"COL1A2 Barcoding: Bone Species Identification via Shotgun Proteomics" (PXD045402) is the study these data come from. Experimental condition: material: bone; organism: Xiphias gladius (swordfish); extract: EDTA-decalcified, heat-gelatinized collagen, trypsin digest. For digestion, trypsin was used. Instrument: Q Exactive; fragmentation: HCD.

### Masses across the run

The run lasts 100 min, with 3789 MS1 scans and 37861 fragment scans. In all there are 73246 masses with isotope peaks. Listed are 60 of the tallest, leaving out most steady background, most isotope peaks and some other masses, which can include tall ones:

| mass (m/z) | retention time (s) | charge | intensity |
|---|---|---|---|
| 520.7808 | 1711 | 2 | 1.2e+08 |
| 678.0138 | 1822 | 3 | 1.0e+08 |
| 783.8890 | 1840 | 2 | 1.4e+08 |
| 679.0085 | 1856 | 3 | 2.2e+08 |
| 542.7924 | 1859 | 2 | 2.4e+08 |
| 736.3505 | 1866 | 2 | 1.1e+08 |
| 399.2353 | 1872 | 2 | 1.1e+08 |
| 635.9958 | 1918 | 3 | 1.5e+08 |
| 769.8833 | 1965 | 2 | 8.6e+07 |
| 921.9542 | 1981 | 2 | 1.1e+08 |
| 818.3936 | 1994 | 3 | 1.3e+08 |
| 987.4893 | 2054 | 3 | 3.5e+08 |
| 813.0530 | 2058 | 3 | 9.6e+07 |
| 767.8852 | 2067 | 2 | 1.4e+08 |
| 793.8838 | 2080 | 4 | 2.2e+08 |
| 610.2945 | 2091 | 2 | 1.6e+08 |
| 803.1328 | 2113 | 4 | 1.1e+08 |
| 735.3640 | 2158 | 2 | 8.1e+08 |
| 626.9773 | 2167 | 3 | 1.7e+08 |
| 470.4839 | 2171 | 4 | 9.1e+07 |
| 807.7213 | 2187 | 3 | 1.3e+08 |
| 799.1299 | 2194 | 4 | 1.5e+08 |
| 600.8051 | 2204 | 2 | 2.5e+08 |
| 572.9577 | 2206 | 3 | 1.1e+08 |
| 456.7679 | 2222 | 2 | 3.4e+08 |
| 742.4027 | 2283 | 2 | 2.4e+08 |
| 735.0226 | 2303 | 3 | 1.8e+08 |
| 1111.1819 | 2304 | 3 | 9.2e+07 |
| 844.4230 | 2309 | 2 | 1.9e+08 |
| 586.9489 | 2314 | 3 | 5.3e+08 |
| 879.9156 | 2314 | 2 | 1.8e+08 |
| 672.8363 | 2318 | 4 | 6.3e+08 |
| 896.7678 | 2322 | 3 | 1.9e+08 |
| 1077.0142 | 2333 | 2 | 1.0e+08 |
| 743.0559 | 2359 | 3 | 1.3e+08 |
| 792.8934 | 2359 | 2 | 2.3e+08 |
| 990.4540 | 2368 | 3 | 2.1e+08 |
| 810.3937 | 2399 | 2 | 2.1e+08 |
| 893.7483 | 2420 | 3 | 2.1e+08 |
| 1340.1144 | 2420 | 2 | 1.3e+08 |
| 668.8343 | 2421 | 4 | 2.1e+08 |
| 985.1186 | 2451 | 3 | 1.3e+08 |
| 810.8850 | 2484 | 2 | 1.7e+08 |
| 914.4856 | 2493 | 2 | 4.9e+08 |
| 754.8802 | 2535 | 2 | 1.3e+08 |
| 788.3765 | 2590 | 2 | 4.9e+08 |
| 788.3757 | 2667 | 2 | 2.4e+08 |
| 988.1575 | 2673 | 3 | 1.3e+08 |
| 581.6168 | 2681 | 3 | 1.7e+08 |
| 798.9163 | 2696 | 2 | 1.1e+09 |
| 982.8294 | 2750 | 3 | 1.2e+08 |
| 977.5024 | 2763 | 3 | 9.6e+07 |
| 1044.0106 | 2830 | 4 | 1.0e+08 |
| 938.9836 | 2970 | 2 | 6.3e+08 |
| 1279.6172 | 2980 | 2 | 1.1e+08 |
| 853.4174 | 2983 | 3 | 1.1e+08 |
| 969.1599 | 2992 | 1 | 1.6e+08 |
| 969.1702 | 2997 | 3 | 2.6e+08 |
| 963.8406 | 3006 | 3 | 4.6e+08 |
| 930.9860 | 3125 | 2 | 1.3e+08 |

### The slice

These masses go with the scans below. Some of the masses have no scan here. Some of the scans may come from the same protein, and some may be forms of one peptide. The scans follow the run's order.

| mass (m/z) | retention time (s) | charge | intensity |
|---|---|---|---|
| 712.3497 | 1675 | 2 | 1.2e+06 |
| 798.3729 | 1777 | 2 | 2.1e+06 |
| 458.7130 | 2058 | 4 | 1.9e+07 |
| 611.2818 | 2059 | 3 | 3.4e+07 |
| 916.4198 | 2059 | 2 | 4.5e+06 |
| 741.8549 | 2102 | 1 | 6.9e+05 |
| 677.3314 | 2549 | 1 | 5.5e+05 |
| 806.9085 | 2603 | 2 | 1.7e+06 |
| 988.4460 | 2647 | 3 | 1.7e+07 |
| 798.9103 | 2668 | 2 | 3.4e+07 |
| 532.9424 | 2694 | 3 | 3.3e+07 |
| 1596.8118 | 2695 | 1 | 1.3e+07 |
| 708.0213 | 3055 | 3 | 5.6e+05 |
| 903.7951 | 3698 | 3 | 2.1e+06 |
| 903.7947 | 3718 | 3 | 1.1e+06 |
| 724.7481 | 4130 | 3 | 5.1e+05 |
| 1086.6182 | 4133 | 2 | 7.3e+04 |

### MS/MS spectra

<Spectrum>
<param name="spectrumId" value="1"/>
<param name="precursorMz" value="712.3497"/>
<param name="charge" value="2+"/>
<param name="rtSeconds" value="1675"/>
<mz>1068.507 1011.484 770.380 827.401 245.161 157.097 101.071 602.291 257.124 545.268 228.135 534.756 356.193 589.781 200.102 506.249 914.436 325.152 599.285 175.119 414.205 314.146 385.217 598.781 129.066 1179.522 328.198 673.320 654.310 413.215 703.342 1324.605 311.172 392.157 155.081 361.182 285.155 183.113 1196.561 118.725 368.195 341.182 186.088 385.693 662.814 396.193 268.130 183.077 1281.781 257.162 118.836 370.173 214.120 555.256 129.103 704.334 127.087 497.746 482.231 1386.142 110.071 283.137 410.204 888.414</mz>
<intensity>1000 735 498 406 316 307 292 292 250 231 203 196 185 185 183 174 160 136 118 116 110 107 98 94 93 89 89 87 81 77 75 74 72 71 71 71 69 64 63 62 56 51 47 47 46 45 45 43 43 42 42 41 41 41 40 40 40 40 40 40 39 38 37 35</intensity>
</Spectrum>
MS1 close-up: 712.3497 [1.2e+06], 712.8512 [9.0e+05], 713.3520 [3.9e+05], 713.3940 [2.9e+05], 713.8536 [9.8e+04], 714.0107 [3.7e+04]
Proposed peptide: VGAQGPSGPSGPAGER
Confidence: 99%
Close rivals: nothing close
Interpreted peaks: 101.071 -> Q immonium, 127.087 -> int GP-CO, 129.066 -> int GA, 129.103 -> a2, 155.081 -> int GP, 157.097 -> b2, 175.119 -> y1, 186.088 -> int QG, 200.102 -> int AQ, 228.135 -> b3, 257.124 -> int GAQ, 314.146 -> int GAQG, 328.198 -> a4, 356.193 -> b4, 361.182 -> y3, 370.173 -> int QGPS, 385.217 -> a5, 385.693 -> y8 2+, 396.193 -> b5-NH3, 410.204 -> int PSGPA, 413.215 -> b5, 414.205 -> y9 2+, 506.249 -> y11 2+, 534.756 -> y12 2+, 589.781 -> y13-H2O 2+, 598.781 -> y13 2+, 599.285 -> y13 2+ M+1, 654.310 -> b8, 662.814 -> y15 2+, 673.320 -> y7, 703.342 -> parent-H2O 2+, 770.380 -> y8, 827.401 -> y9, 914.436 -> y10, 1011.484 -> y11, 1068.507 -> y12, 1179.522 -> y13-NH3, 1196.561 -> y13, 1324.605 -> y15

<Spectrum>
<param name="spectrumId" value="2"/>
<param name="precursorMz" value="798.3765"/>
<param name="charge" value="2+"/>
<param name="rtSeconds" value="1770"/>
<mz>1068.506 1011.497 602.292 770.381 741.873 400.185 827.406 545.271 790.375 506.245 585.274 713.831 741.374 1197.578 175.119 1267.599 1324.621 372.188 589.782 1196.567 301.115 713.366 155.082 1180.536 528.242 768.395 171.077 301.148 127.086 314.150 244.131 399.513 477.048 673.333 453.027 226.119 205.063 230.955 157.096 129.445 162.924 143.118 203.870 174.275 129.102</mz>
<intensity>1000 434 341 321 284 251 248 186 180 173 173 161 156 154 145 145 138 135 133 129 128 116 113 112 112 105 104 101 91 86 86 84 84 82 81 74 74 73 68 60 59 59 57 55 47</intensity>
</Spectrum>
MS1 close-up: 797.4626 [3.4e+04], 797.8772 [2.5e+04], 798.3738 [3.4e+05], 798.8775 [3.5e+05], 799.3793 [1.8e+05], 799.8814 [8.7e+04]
Against scan 1, the neutral mass is about 172.05 Da heavier. Recurring here: that scan's y7, y8, y9, y11, y11 2+, y12, y13 and y15. Shifted by that mass: scan 1's b3 to 400.185 (b5 here), b4 to 528.242 (b6 here).
Proposed peptide: GDVGAQGPSGPSGPAGER
Confidence: 99%
Close rivals: nothing close
Interpreted peaks: 127.086 -> int GP-CO, 129.102 -> int VG-CO, 155.082 -> int GP, 157.096 -> int VG, 175.119 -> y1, 226.119 -> int GPA, 244.131 -> a3, 372.188 -> a5, 400.185 -> b5, 506.245 -> y11 2+, 528.242 -> b6, 589.782 -> y13-H2O 2+, 673.333 -> y7, 770.381 -> y8, 827.406 -> y9, 1011.497 -> y11, 1068.506 -> y12, 1196.567 -> y13, 1197.578 -> y13 M+1, 1267.599 -> y14, 1324.621 -> y15

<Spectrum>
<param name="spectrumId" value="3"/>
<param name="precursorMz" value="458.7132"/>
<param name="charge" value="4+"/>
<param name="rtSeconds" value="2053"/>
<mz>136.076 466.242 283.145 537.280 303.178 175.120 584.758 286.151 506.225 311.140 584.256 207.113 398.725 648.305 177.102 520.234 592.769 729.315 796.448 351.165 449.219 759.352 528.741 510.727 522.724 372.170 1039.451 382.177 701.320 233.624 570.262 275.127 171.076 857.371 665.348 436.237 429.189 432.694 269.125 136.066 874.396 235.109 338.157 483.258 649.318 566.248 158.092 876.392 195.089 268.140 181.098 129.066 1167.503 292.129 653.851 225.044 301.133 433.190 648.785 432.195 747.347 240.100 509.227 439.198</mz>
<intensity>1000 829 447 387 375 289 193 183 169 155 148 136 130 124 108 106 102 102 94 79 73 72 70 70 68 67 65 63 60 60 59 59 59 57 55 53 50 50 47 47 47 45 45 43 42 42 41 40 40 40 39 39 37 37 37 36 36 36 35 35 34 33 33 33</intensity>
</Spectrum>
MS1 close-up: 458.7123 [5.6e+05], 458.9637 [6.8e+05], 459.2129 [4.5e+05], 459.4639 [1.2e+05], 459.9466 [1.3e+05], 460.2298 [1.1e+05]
Proposed peptide: FYAYHHGYQQAYQR
Confidence: 99%
Close rivals: nothing close
Interpreted peaks: 136.076 -> Y immonium, 158.092 -> y1-NH3, 175.120 -> y1, 195.089 -> int HG, 207.113 -> int YA-CO, 233.624 -> y3 2+, 235.109 -> int YA, 275.127 -> int HH, 283.145 -> a2, 286.151 -> y2-NH3, 292.129 -> int YQ, 301.133 -> int YH, 303.178 -> y2, 311.140 -> b2, 372.170 -> int AYH, 382.177 -> b3, 449.219 -> y3-NH3, 466.242 -> y3, 509.227 -> int AYHH, 537.280 -> y4, 584.256 -> b9 2+, 584.758 -> b9 2+ M+1, 1039.451 -> b8, 1167.503 -> b9

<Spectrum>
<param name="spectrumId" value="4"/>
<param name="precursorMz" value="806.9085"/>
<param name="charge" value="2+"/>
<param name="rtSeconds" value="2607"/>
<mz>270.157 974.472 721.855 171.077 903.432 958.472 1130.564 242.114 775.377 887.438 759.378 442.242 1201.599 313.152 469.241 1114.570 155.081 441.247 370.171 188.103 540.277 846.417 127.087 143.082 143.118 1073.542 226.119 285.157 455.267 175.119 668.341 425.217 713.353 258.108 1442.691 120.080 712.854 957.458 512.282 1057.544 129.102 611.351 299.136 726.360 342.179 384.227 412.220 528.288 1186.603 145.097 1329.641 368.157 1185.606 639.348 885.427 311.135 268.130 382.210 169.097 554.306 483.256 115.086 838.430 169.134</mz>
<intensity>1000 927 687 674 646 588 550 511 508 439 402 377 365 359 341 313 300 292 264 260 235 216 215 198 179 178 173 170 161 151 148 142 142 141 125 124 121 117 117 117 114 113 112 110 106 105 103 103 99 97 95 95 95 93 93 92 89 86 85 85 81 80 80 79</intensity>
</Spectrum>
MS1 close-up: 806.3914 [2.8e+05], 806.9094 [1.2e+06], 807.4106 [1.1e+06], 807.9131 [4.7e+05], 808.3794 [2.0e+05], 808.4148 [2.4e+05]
Proposed peptide: GLPGSAGVAGAP[+15.9949]GFP[+15.9949]GP[+15.9949]R
Confidence: 70%
Close rivals: nothing close
Interpreted peaks: 120.080 -> F immonium, 143.118 -> a2, 175.119 -> y1, 242.114 -> int PGS, 270.157 -> y2-H2O, 285.157 -> int GVAG, 299.136 -> int GAP[+15.9949]G, 313.152 -> int PGSA, 370.171 -> int PGSAG, 384.227 -> a5, 412.220 -> b5, 469.241 -> int PGSAGV, 483.256 -> b6, 512.282 -> a7, 540.277 -> b7, 611.351 -> a8, 639.348 -> b8, 712.854 -> y16-H2O 2+, 713.353 -> y16-NH3 2+, 721.855 -> y16 2+, 775.377 -> y7, 846.417 -> y8, 903.432 -> y9, 957.458 -> y10-NH3, 974.472 -> y10, 1073.542 -> y11, 1130.564 -> y12, 1201.599 -> y13, 1442.691 -> y16

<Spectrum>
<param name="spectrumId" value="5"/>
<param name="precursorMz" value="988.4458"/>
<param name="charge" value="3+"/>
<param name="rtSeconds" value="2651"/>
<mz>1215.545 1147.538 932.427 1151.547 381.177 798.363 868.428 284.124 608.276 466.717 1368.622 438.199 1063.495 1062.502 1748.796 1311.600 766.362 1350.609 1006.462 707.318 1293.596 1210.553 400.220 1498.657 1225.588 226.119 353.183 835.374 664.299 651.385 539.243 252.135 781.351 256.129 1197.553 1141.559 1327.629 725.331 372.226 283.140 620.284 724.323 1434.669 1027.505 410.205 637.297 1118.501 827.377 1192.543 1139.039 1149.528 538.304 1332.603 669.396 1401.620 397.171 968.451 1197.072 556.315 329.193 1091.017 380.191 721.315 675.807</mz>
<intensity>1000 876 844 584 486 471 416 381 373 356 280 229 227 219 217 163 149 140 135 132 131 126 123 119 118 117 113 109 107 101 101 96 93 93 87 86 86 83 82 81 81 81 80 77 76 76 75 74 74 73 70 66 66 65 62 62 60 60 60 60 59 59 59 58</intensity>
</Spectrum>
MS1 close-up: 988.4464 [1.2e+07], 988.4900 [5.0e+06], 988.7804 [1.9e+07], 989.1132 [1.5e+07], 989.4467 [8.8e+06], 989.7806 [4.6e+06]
Proposed peptide: GPP[+15.9949]GPAGSSGPQGFTGPPGEPGEAGASGP[+15.9949]M[+15.9949]GPR
Confidence: 25%
Close rivals: nothing close
Interpreted peaks: 226.119 -> int PQ, 252.135 -> int GPP, 256.129 -> int TGP, 283.140 -> int GPQ, 284.124 -> int PGE, 329.193 -> y3, 353.183 -> int TGPP, 381.177 -> int PPGE, 438.199 -> int PGEPG, 466.717 -> y10 2+, 608.276 -> y13 2+, 637.297 -> b8, 724.323 -> b9, 766.362 -> y17-CH4SO 2+, 781.351 -> b10, 798.363 -> y17 2+, 868.428 -> y10-CH4SO, 932.427 -> y10, 1006.462 -> b12, 1118.501 -> y12, 1151.547 -> y13-CH4SO, 1192.543 -> b14-H2O, 1210.553 -> b14, 1215.545 -> y13, 1293.596 -> b15-H2O, 1311.600 -> b15, 1350.609 -> b16-H2O, 1368.622 -> b16, 1401.620 -> y15, 1434.669 -> y16-CH4SO, 1498.657 -> y16, 1748.796 -> b20

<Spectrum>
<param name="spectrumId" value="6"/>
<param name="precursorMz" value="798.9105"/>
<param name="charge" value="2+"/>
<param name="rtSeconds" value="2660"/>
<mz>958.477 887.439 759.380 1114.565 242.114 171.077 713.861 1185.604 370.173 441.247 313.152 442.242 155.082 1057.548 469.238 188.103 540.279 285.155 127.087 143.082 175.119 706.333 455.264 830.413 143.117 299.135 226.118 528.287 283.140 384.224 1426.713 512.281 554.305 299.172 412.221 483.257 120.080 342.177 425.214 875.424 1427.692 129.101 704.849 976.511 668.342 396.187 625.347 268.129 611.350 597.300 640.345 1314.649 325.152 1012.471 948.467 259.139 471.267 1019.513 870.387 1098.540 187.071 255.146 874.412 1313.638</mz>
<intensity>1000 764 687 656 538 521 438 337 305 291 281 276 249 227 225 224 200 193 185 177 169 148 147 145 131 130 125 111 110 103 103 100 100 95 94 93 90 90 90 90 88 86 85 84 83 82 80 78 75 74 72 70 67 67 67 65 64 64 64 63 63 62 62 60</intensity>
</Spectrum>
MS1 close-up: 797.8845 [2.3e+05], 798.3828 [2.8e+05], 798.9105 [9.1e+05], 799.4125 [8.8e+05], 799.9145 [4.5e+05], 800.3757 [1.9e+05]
Proposed peptide: GLPGSAGVAGAP[+15.9949]GFP[+15.9949]GPR
Confidence: 70%
Close rivals: nothing close
Interpreted peaks: 120.080 -> F immonium, 127.087 -> int PG-CO, 143.082 -> int P[+15.9949]G-CO, 143.117 -> a2, 155.082 -> int PG, 171.077 -> int P[+15.9949]G, 175.119 -> y1, 242.114 -> int PGS, 255.146 -> y2-NH3, 268.129 -> int P[+15.9949]GP, 285.155 -> int GVAG, 299.135 -> int GAP[+15.9949]G, 299.172 -> int AGVA, 313.152 -> int PGSA, 370.173 -> int PGSAG, 384.224 -> a5, 412.221 -> b5, 425.214 -> y4-NH3, 442.242 -> y4, 455.264 -> a6, 483.257 -> b6, 512.281 -> a7, 540.279 -> b7, 704.849 -> y16-H2O 2+, 713.861 -> y16 2+, 759.380 -> y7, 830.413 -> y8, 887.439 -> y9, 958.477 -> y10, 1057.548 -> y11, 1114.565 -> y12, 1185.604 -> y13, 1426.713 -> y16

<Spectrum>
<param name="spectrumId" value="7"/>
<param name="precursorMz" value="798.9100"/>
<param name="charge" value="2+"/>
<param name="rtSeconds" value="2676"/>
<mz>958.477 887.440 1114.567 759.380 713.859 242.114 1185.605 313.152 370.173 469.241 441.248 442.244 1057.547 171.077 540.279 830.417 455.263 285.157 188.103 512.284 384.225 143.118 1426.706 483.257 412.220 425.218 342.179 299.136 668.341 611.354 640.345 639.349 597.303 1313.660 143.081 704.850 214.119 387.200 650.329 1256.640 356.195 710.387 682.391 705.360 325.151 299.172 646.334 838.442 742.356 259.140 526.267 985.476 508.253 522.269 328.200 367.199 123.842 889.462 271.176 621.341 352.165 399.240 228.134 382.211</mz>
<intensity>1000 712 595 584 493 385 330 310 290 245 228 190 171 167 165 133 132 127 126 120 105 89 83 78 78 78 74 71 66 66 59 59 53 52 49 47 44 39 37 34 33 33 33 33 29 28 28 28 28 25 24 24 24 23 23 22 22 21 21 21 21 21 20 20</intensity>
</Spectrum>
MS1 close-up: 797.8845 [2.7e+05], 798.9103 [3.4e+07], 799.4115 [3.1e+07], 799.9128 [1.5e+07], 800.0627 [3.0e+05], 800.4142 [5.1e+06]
Proposed peptide: GLPGSAGVAGAP[+15.9949]GFP[+15.9949]GPR
Confidence: 70%
Close rivals: nothing close
Interpreted peaks: 143.081 -> int P[+15.9949]G-CO, 143.118 -> a2, 171.077 -> int P[+15.9949]G, 228.134 -> int AGV, 242.114 -> int PGS, 285.157 -> int GVAG, 299.136 -> int GAP[+15.9949]G, 299.172 -> int AGVA, 313.152 -> int PGSA, 370.173 -> int PGSAG, 384.225 -> a5, 412.220 -> b5, 425.218 -> y4-NH3, 442.244 -> y4, 455.263 -> a6, 469.241 -> int PGSAGV, 483.257 -> b6, 512.284 -> a7, 522.269 -> b7-H2O, 540.279 -> b7, 611.354 -> a8, 621.341 -> b8-H2O, 639.349 -> b8, 646.334 -> y6, 682.391 -> a9, 704.850 -> y16-H2O 2+, 710.387 -> b9, 713.859 -> y16 2+, 742.356 -> y7-NH3, 759.380 -> y7, 830.417 -> y8, 838.442 -> b11, 887.440 -> y9, 958.477 -> y10, 1057.547 -> y11, 1114.567 -> y12, 1185.605 -> y13, 1426.706 -> y16

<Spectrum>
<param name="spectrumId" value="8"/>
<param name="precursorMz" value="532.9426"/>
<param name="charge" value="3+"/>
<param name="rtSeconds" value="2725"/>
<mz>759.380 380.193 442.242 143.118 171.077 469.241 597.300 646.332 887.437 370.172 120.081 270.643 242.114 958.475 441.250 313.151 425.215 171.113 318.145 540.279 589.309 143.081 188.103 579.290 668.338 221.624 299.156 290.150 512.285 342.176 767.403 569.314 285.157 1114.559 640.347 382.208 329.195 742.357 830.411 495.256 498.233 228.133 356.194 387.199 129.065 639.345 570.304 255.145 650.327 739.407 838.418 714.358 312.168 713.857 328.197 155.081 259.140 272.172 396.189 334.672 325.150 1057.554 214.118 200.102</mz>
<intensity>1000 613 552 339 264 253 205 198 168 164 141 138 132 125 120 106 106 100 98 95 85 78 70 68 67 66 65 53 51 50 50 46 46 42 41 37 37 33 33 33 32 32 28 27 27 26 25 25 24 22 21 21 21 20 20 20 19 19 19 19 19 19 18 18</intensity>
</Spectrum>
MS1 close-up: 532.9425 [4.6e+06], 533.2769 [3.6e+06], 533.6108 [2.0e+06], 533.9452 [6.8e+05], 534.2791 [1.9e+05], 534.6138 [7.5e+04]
Proposed peptide: GLPGSAGVAGAP[+15.9949]GFP[+15.9949]GPR
Confidence: 90%
Close rivals: nothing close
Interpreted peaks: 120.081 -> F immonium, 129.065 -> int AG, 143.081 -> int P[+15.9949]G-CO, 143.118 -> a2, 155.081 -> int PG, 171.077 -> int P[+15.9949]G, 171.113 -> b2, 200.102 -> int AGA, 221.624 -> y4 2+, 228.133 -> int AGV, 242.114 -> int PGS, 255.145 -> y2-NH3, 272.172 -> y2, 285.157 -> int GVAG, 312.168 -> y3-NH3, 313.151 -> int PGSA, 318.145 -> int P[+15.9949]GF, 329.195 -> y3, 370.172 -> int PGSAG, 380.193 -> y7 2+, 425.215 -> y4-NH3, 442.242 -> y4, 469.241 -> int PGSAGV, 512.285 -> a7, 540.279 -> b7, 589.309 -> y5, 639.345 -> b8, 646.332 -> y6, 713.857 -> y16 2+, 714.358 -> y16 2+ M+1, 739.407 -> a10, 742.357 -> y7-NH3, 759.380 -> y7, 767.403 -> b10, 830.411 -> y8, 887.437 -> y9, 958.475 -> y10, 1114.559 -> y12

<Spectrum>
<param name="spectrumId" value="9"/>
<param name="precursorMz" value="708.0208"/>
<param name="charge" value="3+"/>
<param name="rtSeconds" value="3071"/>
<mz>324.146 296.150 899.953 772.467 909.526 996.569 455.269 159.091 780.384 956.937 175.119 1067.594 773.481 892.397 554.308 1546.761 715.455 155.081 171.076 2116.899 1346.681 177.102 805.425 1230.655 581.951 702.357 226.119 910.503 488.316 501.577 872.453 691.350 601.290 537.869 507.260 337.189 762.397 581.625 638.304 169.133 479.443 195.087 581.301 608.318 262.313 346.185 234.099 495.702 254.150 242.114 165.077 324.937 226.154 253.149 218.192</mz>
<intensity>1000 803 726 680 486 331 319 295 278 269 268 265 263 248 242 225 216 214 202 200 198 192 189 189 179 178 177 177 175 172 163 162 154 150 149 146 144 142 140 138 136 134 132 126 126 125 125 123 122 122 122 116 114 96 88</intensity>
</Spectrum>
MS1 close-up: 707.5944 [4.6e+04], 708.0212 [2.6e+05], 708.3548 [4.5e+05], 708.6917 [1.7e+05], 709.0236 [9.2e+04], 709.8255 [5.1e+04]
Proposed peptide: HWGPVEADYSAHGNLVLTR
Confidence: 90%
Close rivals: nothing close
Interpreted peaks: 155.081 -> int GP, 159.091 -> W immonium, 175.119 -> y1, 195.087 -> int HG, 254.150 -> int GPV, 296.150 -> a2, 324.146 -> b2, 455.269 -> y8 2+, 488.316 -> y4, 581.301 -> y16 3+, 702.357 -> parent-NH3 3+, 715.455 -> y6, 772.467 -> y7, 892.397 -> b8, 899.953 -> y17 2+, 909.526 -> y8, 1067.594 -> y10, 1230.655 -> y11

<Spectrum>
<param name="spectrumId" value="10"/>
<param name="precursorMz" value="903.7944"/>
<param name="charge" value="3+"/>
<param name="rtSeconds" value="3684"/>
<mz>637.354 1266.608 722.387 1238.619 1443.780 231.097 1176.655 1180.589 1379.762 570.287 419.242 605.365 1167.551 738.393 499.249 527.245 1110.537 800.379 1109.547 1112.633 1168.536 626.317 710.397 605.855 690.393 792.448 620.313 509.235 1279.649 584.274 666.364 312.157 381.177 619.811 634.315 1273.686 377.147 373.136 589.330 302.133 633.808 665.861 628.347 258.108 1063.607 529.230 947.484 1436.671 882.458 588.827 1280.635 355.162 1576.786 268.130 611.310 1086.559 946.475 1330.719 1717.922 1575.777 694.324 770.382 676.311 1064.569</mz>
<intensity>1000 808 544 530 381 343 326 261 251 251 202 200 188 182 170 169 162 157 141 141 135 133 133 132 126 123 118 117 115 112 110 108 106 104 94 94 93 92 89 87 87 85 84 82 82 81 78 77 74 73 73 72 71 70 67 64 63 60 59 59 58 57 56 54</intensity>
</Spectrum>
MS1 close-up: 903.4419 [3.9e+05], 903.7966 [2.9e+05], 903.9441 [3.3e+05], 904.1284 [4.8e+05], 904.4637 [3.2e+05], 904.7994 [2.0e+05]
Proposed peptide: GP[+15.9949]P[+15.9949]GRAGIP[+15.9949]GSDGVP[+15.9949]GPP[+15.9949]GTILM[+15.9949]LPFR
Confidence: 35%
Close rivals: nothing close
Interpreted peaks: 258.108 -> int P[+15.9949]GS, 268.130 -> int P[+15.9949]GP, 373.136 -> int P[+15.9949]GSD, 381.177 -> int P[+15.9949]GPP[+15.9949], 419.242 -> y3, 529.230 -> int P[+15.9949]GSDGV, 584.274 -> b13 2+, 588.827 -> y10 2+, 589.330 -> y10 2+ M+1, 628.347 -> y11-H2O 2+, 633.808 -> b14 2+, 634.315 -> b14 2+ M+1, 637.354 -> y11 2+, 665.861 -> y12 2+, 666.364 -> y12 2+ M+1, 690.393 -> y13-CH4SO 2+, 710.397 -> a8, 722.387 -> y13 2+, 738.393 -> b8, 792.448 -> y6, 882.458 -> parent-CH4SO 3+, 1063.607 -> y9, 1110.537 -> b12, 1167.551 -> b13, 1176.655 -> y10, 1238.619 -> a14, 1266.608 -> b14, 1273.686 -> y11, 1330.719 -> y12, 1436.671 -> b16, 1443.780 -> y13

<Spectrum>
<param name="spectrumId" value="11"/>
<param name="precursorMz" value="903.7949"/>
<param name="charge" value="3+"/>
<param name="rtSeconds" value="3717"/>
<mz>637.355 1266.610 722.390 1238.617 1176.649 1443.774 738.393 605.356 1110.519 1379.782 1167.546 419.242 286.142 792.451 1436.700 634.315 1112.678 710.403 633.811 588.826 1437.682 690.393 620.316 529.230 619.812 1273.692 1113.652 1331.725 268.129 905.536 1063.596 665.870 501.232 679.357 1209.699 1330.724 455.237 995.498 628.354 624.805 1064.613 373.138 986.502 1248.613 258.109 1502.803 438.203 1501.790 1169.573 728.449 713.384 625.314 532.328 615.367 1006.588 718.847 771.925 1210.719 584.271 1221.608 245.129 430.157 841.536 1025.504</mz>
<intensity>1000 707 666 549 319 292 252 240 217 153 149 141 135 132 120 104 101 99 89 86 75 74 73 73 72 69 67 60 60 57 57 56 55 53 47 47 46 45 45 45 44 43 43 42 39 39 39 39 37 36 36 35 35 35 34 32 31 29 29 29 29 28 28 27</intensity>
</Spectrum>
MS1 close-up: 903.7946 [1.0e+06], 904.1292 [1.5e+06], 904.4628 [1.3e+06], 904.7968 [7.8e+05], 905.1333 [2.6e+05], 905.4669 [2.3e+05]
Proposed peptide: GP[+15.9949]P[+15.9949]GRAGIP[+15.9949]GSDGVP[+15.9949]GPP[+15.9949]GTILM[+15.9949]LPFR
Confidence: 65%
Close rivals: nothing close
Interpreted peaks: 245.129 -> int PF, 258.109 -> int P[+15.9949]GS, 268.129 -> int P[+15.9949]GP, 373.138 -> int P[+15.9949]GSD, 419.242 -> y3, 430.157 -> int P[+15.9949]GSDG, 438.203 -> int P[+15.9949]GPP[+15.9949]G, 455.237 -> int P[+15.9949]GRAG, 529.230 -> int P[+15.9949]GSDGV, 532.328 -> y4, 584.271 -> b13 2+, 588.826 -> y10 2+, 605.356 -> y11-CH4SO 2+, 615.367 -> y5-CH4SO, 624.805 -> b14-H2O 2+, 625.314 -> b7, 628.354 -> y11-H2O 2+, 633.811 -> b14 2+, 634.315 -> b14 2+ M+1, 637.355 -> y11 2+, 665.870 -> y12 2+, 679.357 -> y5, 690.393 -> y13-CH4SO 2+, 710.403 -> a8, 713.384 -> y13-H2O 2+, 718.847 -> b16 2+, 722.390 -> y13 2+, 728.449 -> y6-CH4SO, 738.393 -> b8, 771.925 -> y14 2+, 792.451 -> y6, 841.536 -> y7-CH4SO, 905.536 -> y7, 986.502 -> y19 2+, 995.498 -> b11, 1006.588 -> y8, 1063.596 -> y9, 1110.519 -> b12, 1167.546 -> b13, 1176.649 -> y10, 1209.699 -> y11-CH4SO, 1238.617 -> a14, 1248.613 -> b14-H2O, 1266.610 -> b14, 1273.692 -> y11, 1330.724 -> y12, 1331.725 -> y12 M+1, 1379.782 -> y13-CH4SO, 1436.700 -> b16, 1443.774 -> y13

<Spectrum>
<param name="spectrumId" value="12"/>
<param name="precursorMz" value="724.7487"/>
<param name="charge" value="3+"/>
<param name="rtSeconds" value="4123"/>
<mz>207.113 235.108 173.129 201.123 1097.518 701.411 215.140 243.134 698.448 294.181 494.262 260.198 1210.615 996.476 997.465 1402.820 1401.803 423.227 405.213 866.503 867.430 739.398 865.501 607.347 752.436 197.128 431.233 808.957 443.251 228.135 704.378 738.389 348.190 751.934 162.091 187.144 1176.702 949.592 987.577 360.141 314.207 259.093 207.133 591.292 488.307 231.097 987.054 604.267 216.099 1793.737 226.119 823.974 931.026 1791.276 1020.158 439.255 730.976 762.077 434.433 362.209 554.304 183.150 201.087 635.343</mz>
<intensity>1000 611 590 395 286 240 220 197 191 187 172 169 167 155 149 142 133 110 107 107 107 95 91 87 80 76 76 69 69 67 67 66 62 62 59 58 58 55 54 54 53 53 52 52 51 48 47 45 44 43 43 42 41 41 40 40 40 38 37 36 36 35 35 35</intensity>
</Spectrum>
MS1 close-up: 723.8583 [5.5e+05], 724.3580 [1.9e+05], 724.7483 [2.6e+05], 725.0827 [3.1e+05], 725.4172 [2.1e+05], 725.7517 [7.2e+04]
Proposed peptide: TVLEINTPQVEHLPLLDIK
Confidence: 99%
Close rivals: nothing close
Interpreted peaks: 173.129 -> a2, 201.123 -> b2, 260.198 -> y2, 314.207 -> b3, 439.255 -> int PLLD, 443.251 -> b4, 488.307 -> y4, 591.292 -> int PQVEH, 698.448 -> y6, 701.411 -> y12 2+, 704.378 -> int PQVEHL, 751.934 -> y13 2+, 752.436 -> y13 2+ M+1, 808.957 -> y14 2+, 865.501 -> y15 2+, 1176.702 -> y10, 1401.803 -> y12

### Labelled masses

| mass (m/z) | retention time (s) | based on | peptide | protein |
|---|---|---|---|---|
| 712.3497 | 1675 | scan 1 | VGAQGPSGPSGPAGER | COL1A1 |
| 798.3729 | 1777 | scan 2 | GDVGAQGPSGPSGPAGER | COL1A1 |
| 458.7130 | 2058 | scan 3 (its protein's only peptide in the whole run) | FYAYHHGYQQAYQR | Matrix Gla protein (A0A3B4U583) (rests on one peptide) |
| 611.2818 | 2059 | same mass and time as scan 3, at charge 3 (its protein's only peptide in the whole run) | FYAYHHGYQQAYQR | Matrix Gla protein (A0A3B4U583) (rests on one peptide) |
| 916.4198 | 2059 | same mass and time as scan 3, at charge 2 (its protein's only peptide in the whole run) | FYAYHHGYQQAYQR | Matrix Gla protein (A0A3B4U583) (rests on one peptide) |
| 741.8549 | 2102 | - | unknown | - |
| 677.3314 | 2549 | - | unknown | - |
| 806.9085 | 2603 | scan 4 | GLPGSAGVAGAP[+15.9949]GFP[+15.9949]GP[+15.9949]R (uncertain) | COL1A1, if the peptide is right |
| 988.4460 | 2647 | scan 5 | GPP[+15.9949]GPAGSSGPQGFTGPPGEPGEAGASGP[+15.9949]M[+15.9949]GPR (only a guess) | COL1A1, if the peptide is right |
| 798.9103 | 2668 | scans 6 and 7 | GLPGSAGVAGAP[+15.9949]GFP[+15.9949]GPR (uncertain) | COL1A1, if the peptide is right |
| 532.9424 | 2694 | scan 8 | GLPGSAGVAGAP[+15.9949]GFP[+15.9949]GPR | COL1A1 |
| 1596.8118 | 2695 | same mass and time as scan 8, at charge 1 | GLPGSAGVAGAP[+15.9949]GFP[+15.9949]GPR | COL1A1 |
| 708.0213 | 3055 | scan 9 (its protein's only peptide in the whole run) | HWGPVEADYSAHGNLVLTR | Myoglobin (B6VRV1) (rests on one peptide) |
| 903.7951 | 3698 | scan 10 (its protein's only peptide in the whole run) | GP[+15.9949]P[+15.9949]GRAGIP[+15.9949]GSDGVP[+15.9949]GPP[+15.9949]GTILM[+15.9949]LPFR (only a guess) | Collagen alpha-1(XI) chain (A0ABM3CV87), if the peptide is right (rests on one peptide) |
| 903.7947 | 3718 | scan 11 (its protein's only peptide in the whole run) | GP[+15.9949]P[+15.9949]GRAGIP[+15.9949]GSDGVP[+15.9949]GPP[+15.9949]GTILM[+15.9949]LPFR (uncertain) | Collagen alpha-1(XI) chain (A0ABM3CV87), if the peptide is right (rests on one peptide) |
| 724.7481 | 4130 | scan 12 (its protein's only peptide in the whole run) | TVLEINTPQVEHLPLLDIK | Collagen, type XI, alpha 2 (A0A3B4VMF6) (rests on one peptide) |
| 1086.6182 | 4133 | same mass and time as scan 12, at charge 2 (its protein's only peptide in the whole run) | TVLEINTPQVEHLPLLDIK | Collagen, type XI, alpha 2 (A0A3B4VMF6) (rests on one peptide) |

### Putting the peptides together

- Scans 1, 2 and 8: 3 peptides of Type 1 collagen alpha 1 (COL1A1, Q5NT96, Paralichthys olivaceus). These scans cover residues 382-399 and 598-615 of its 1447 residues. Scans 4, 5, 6 and 7 may belong here too.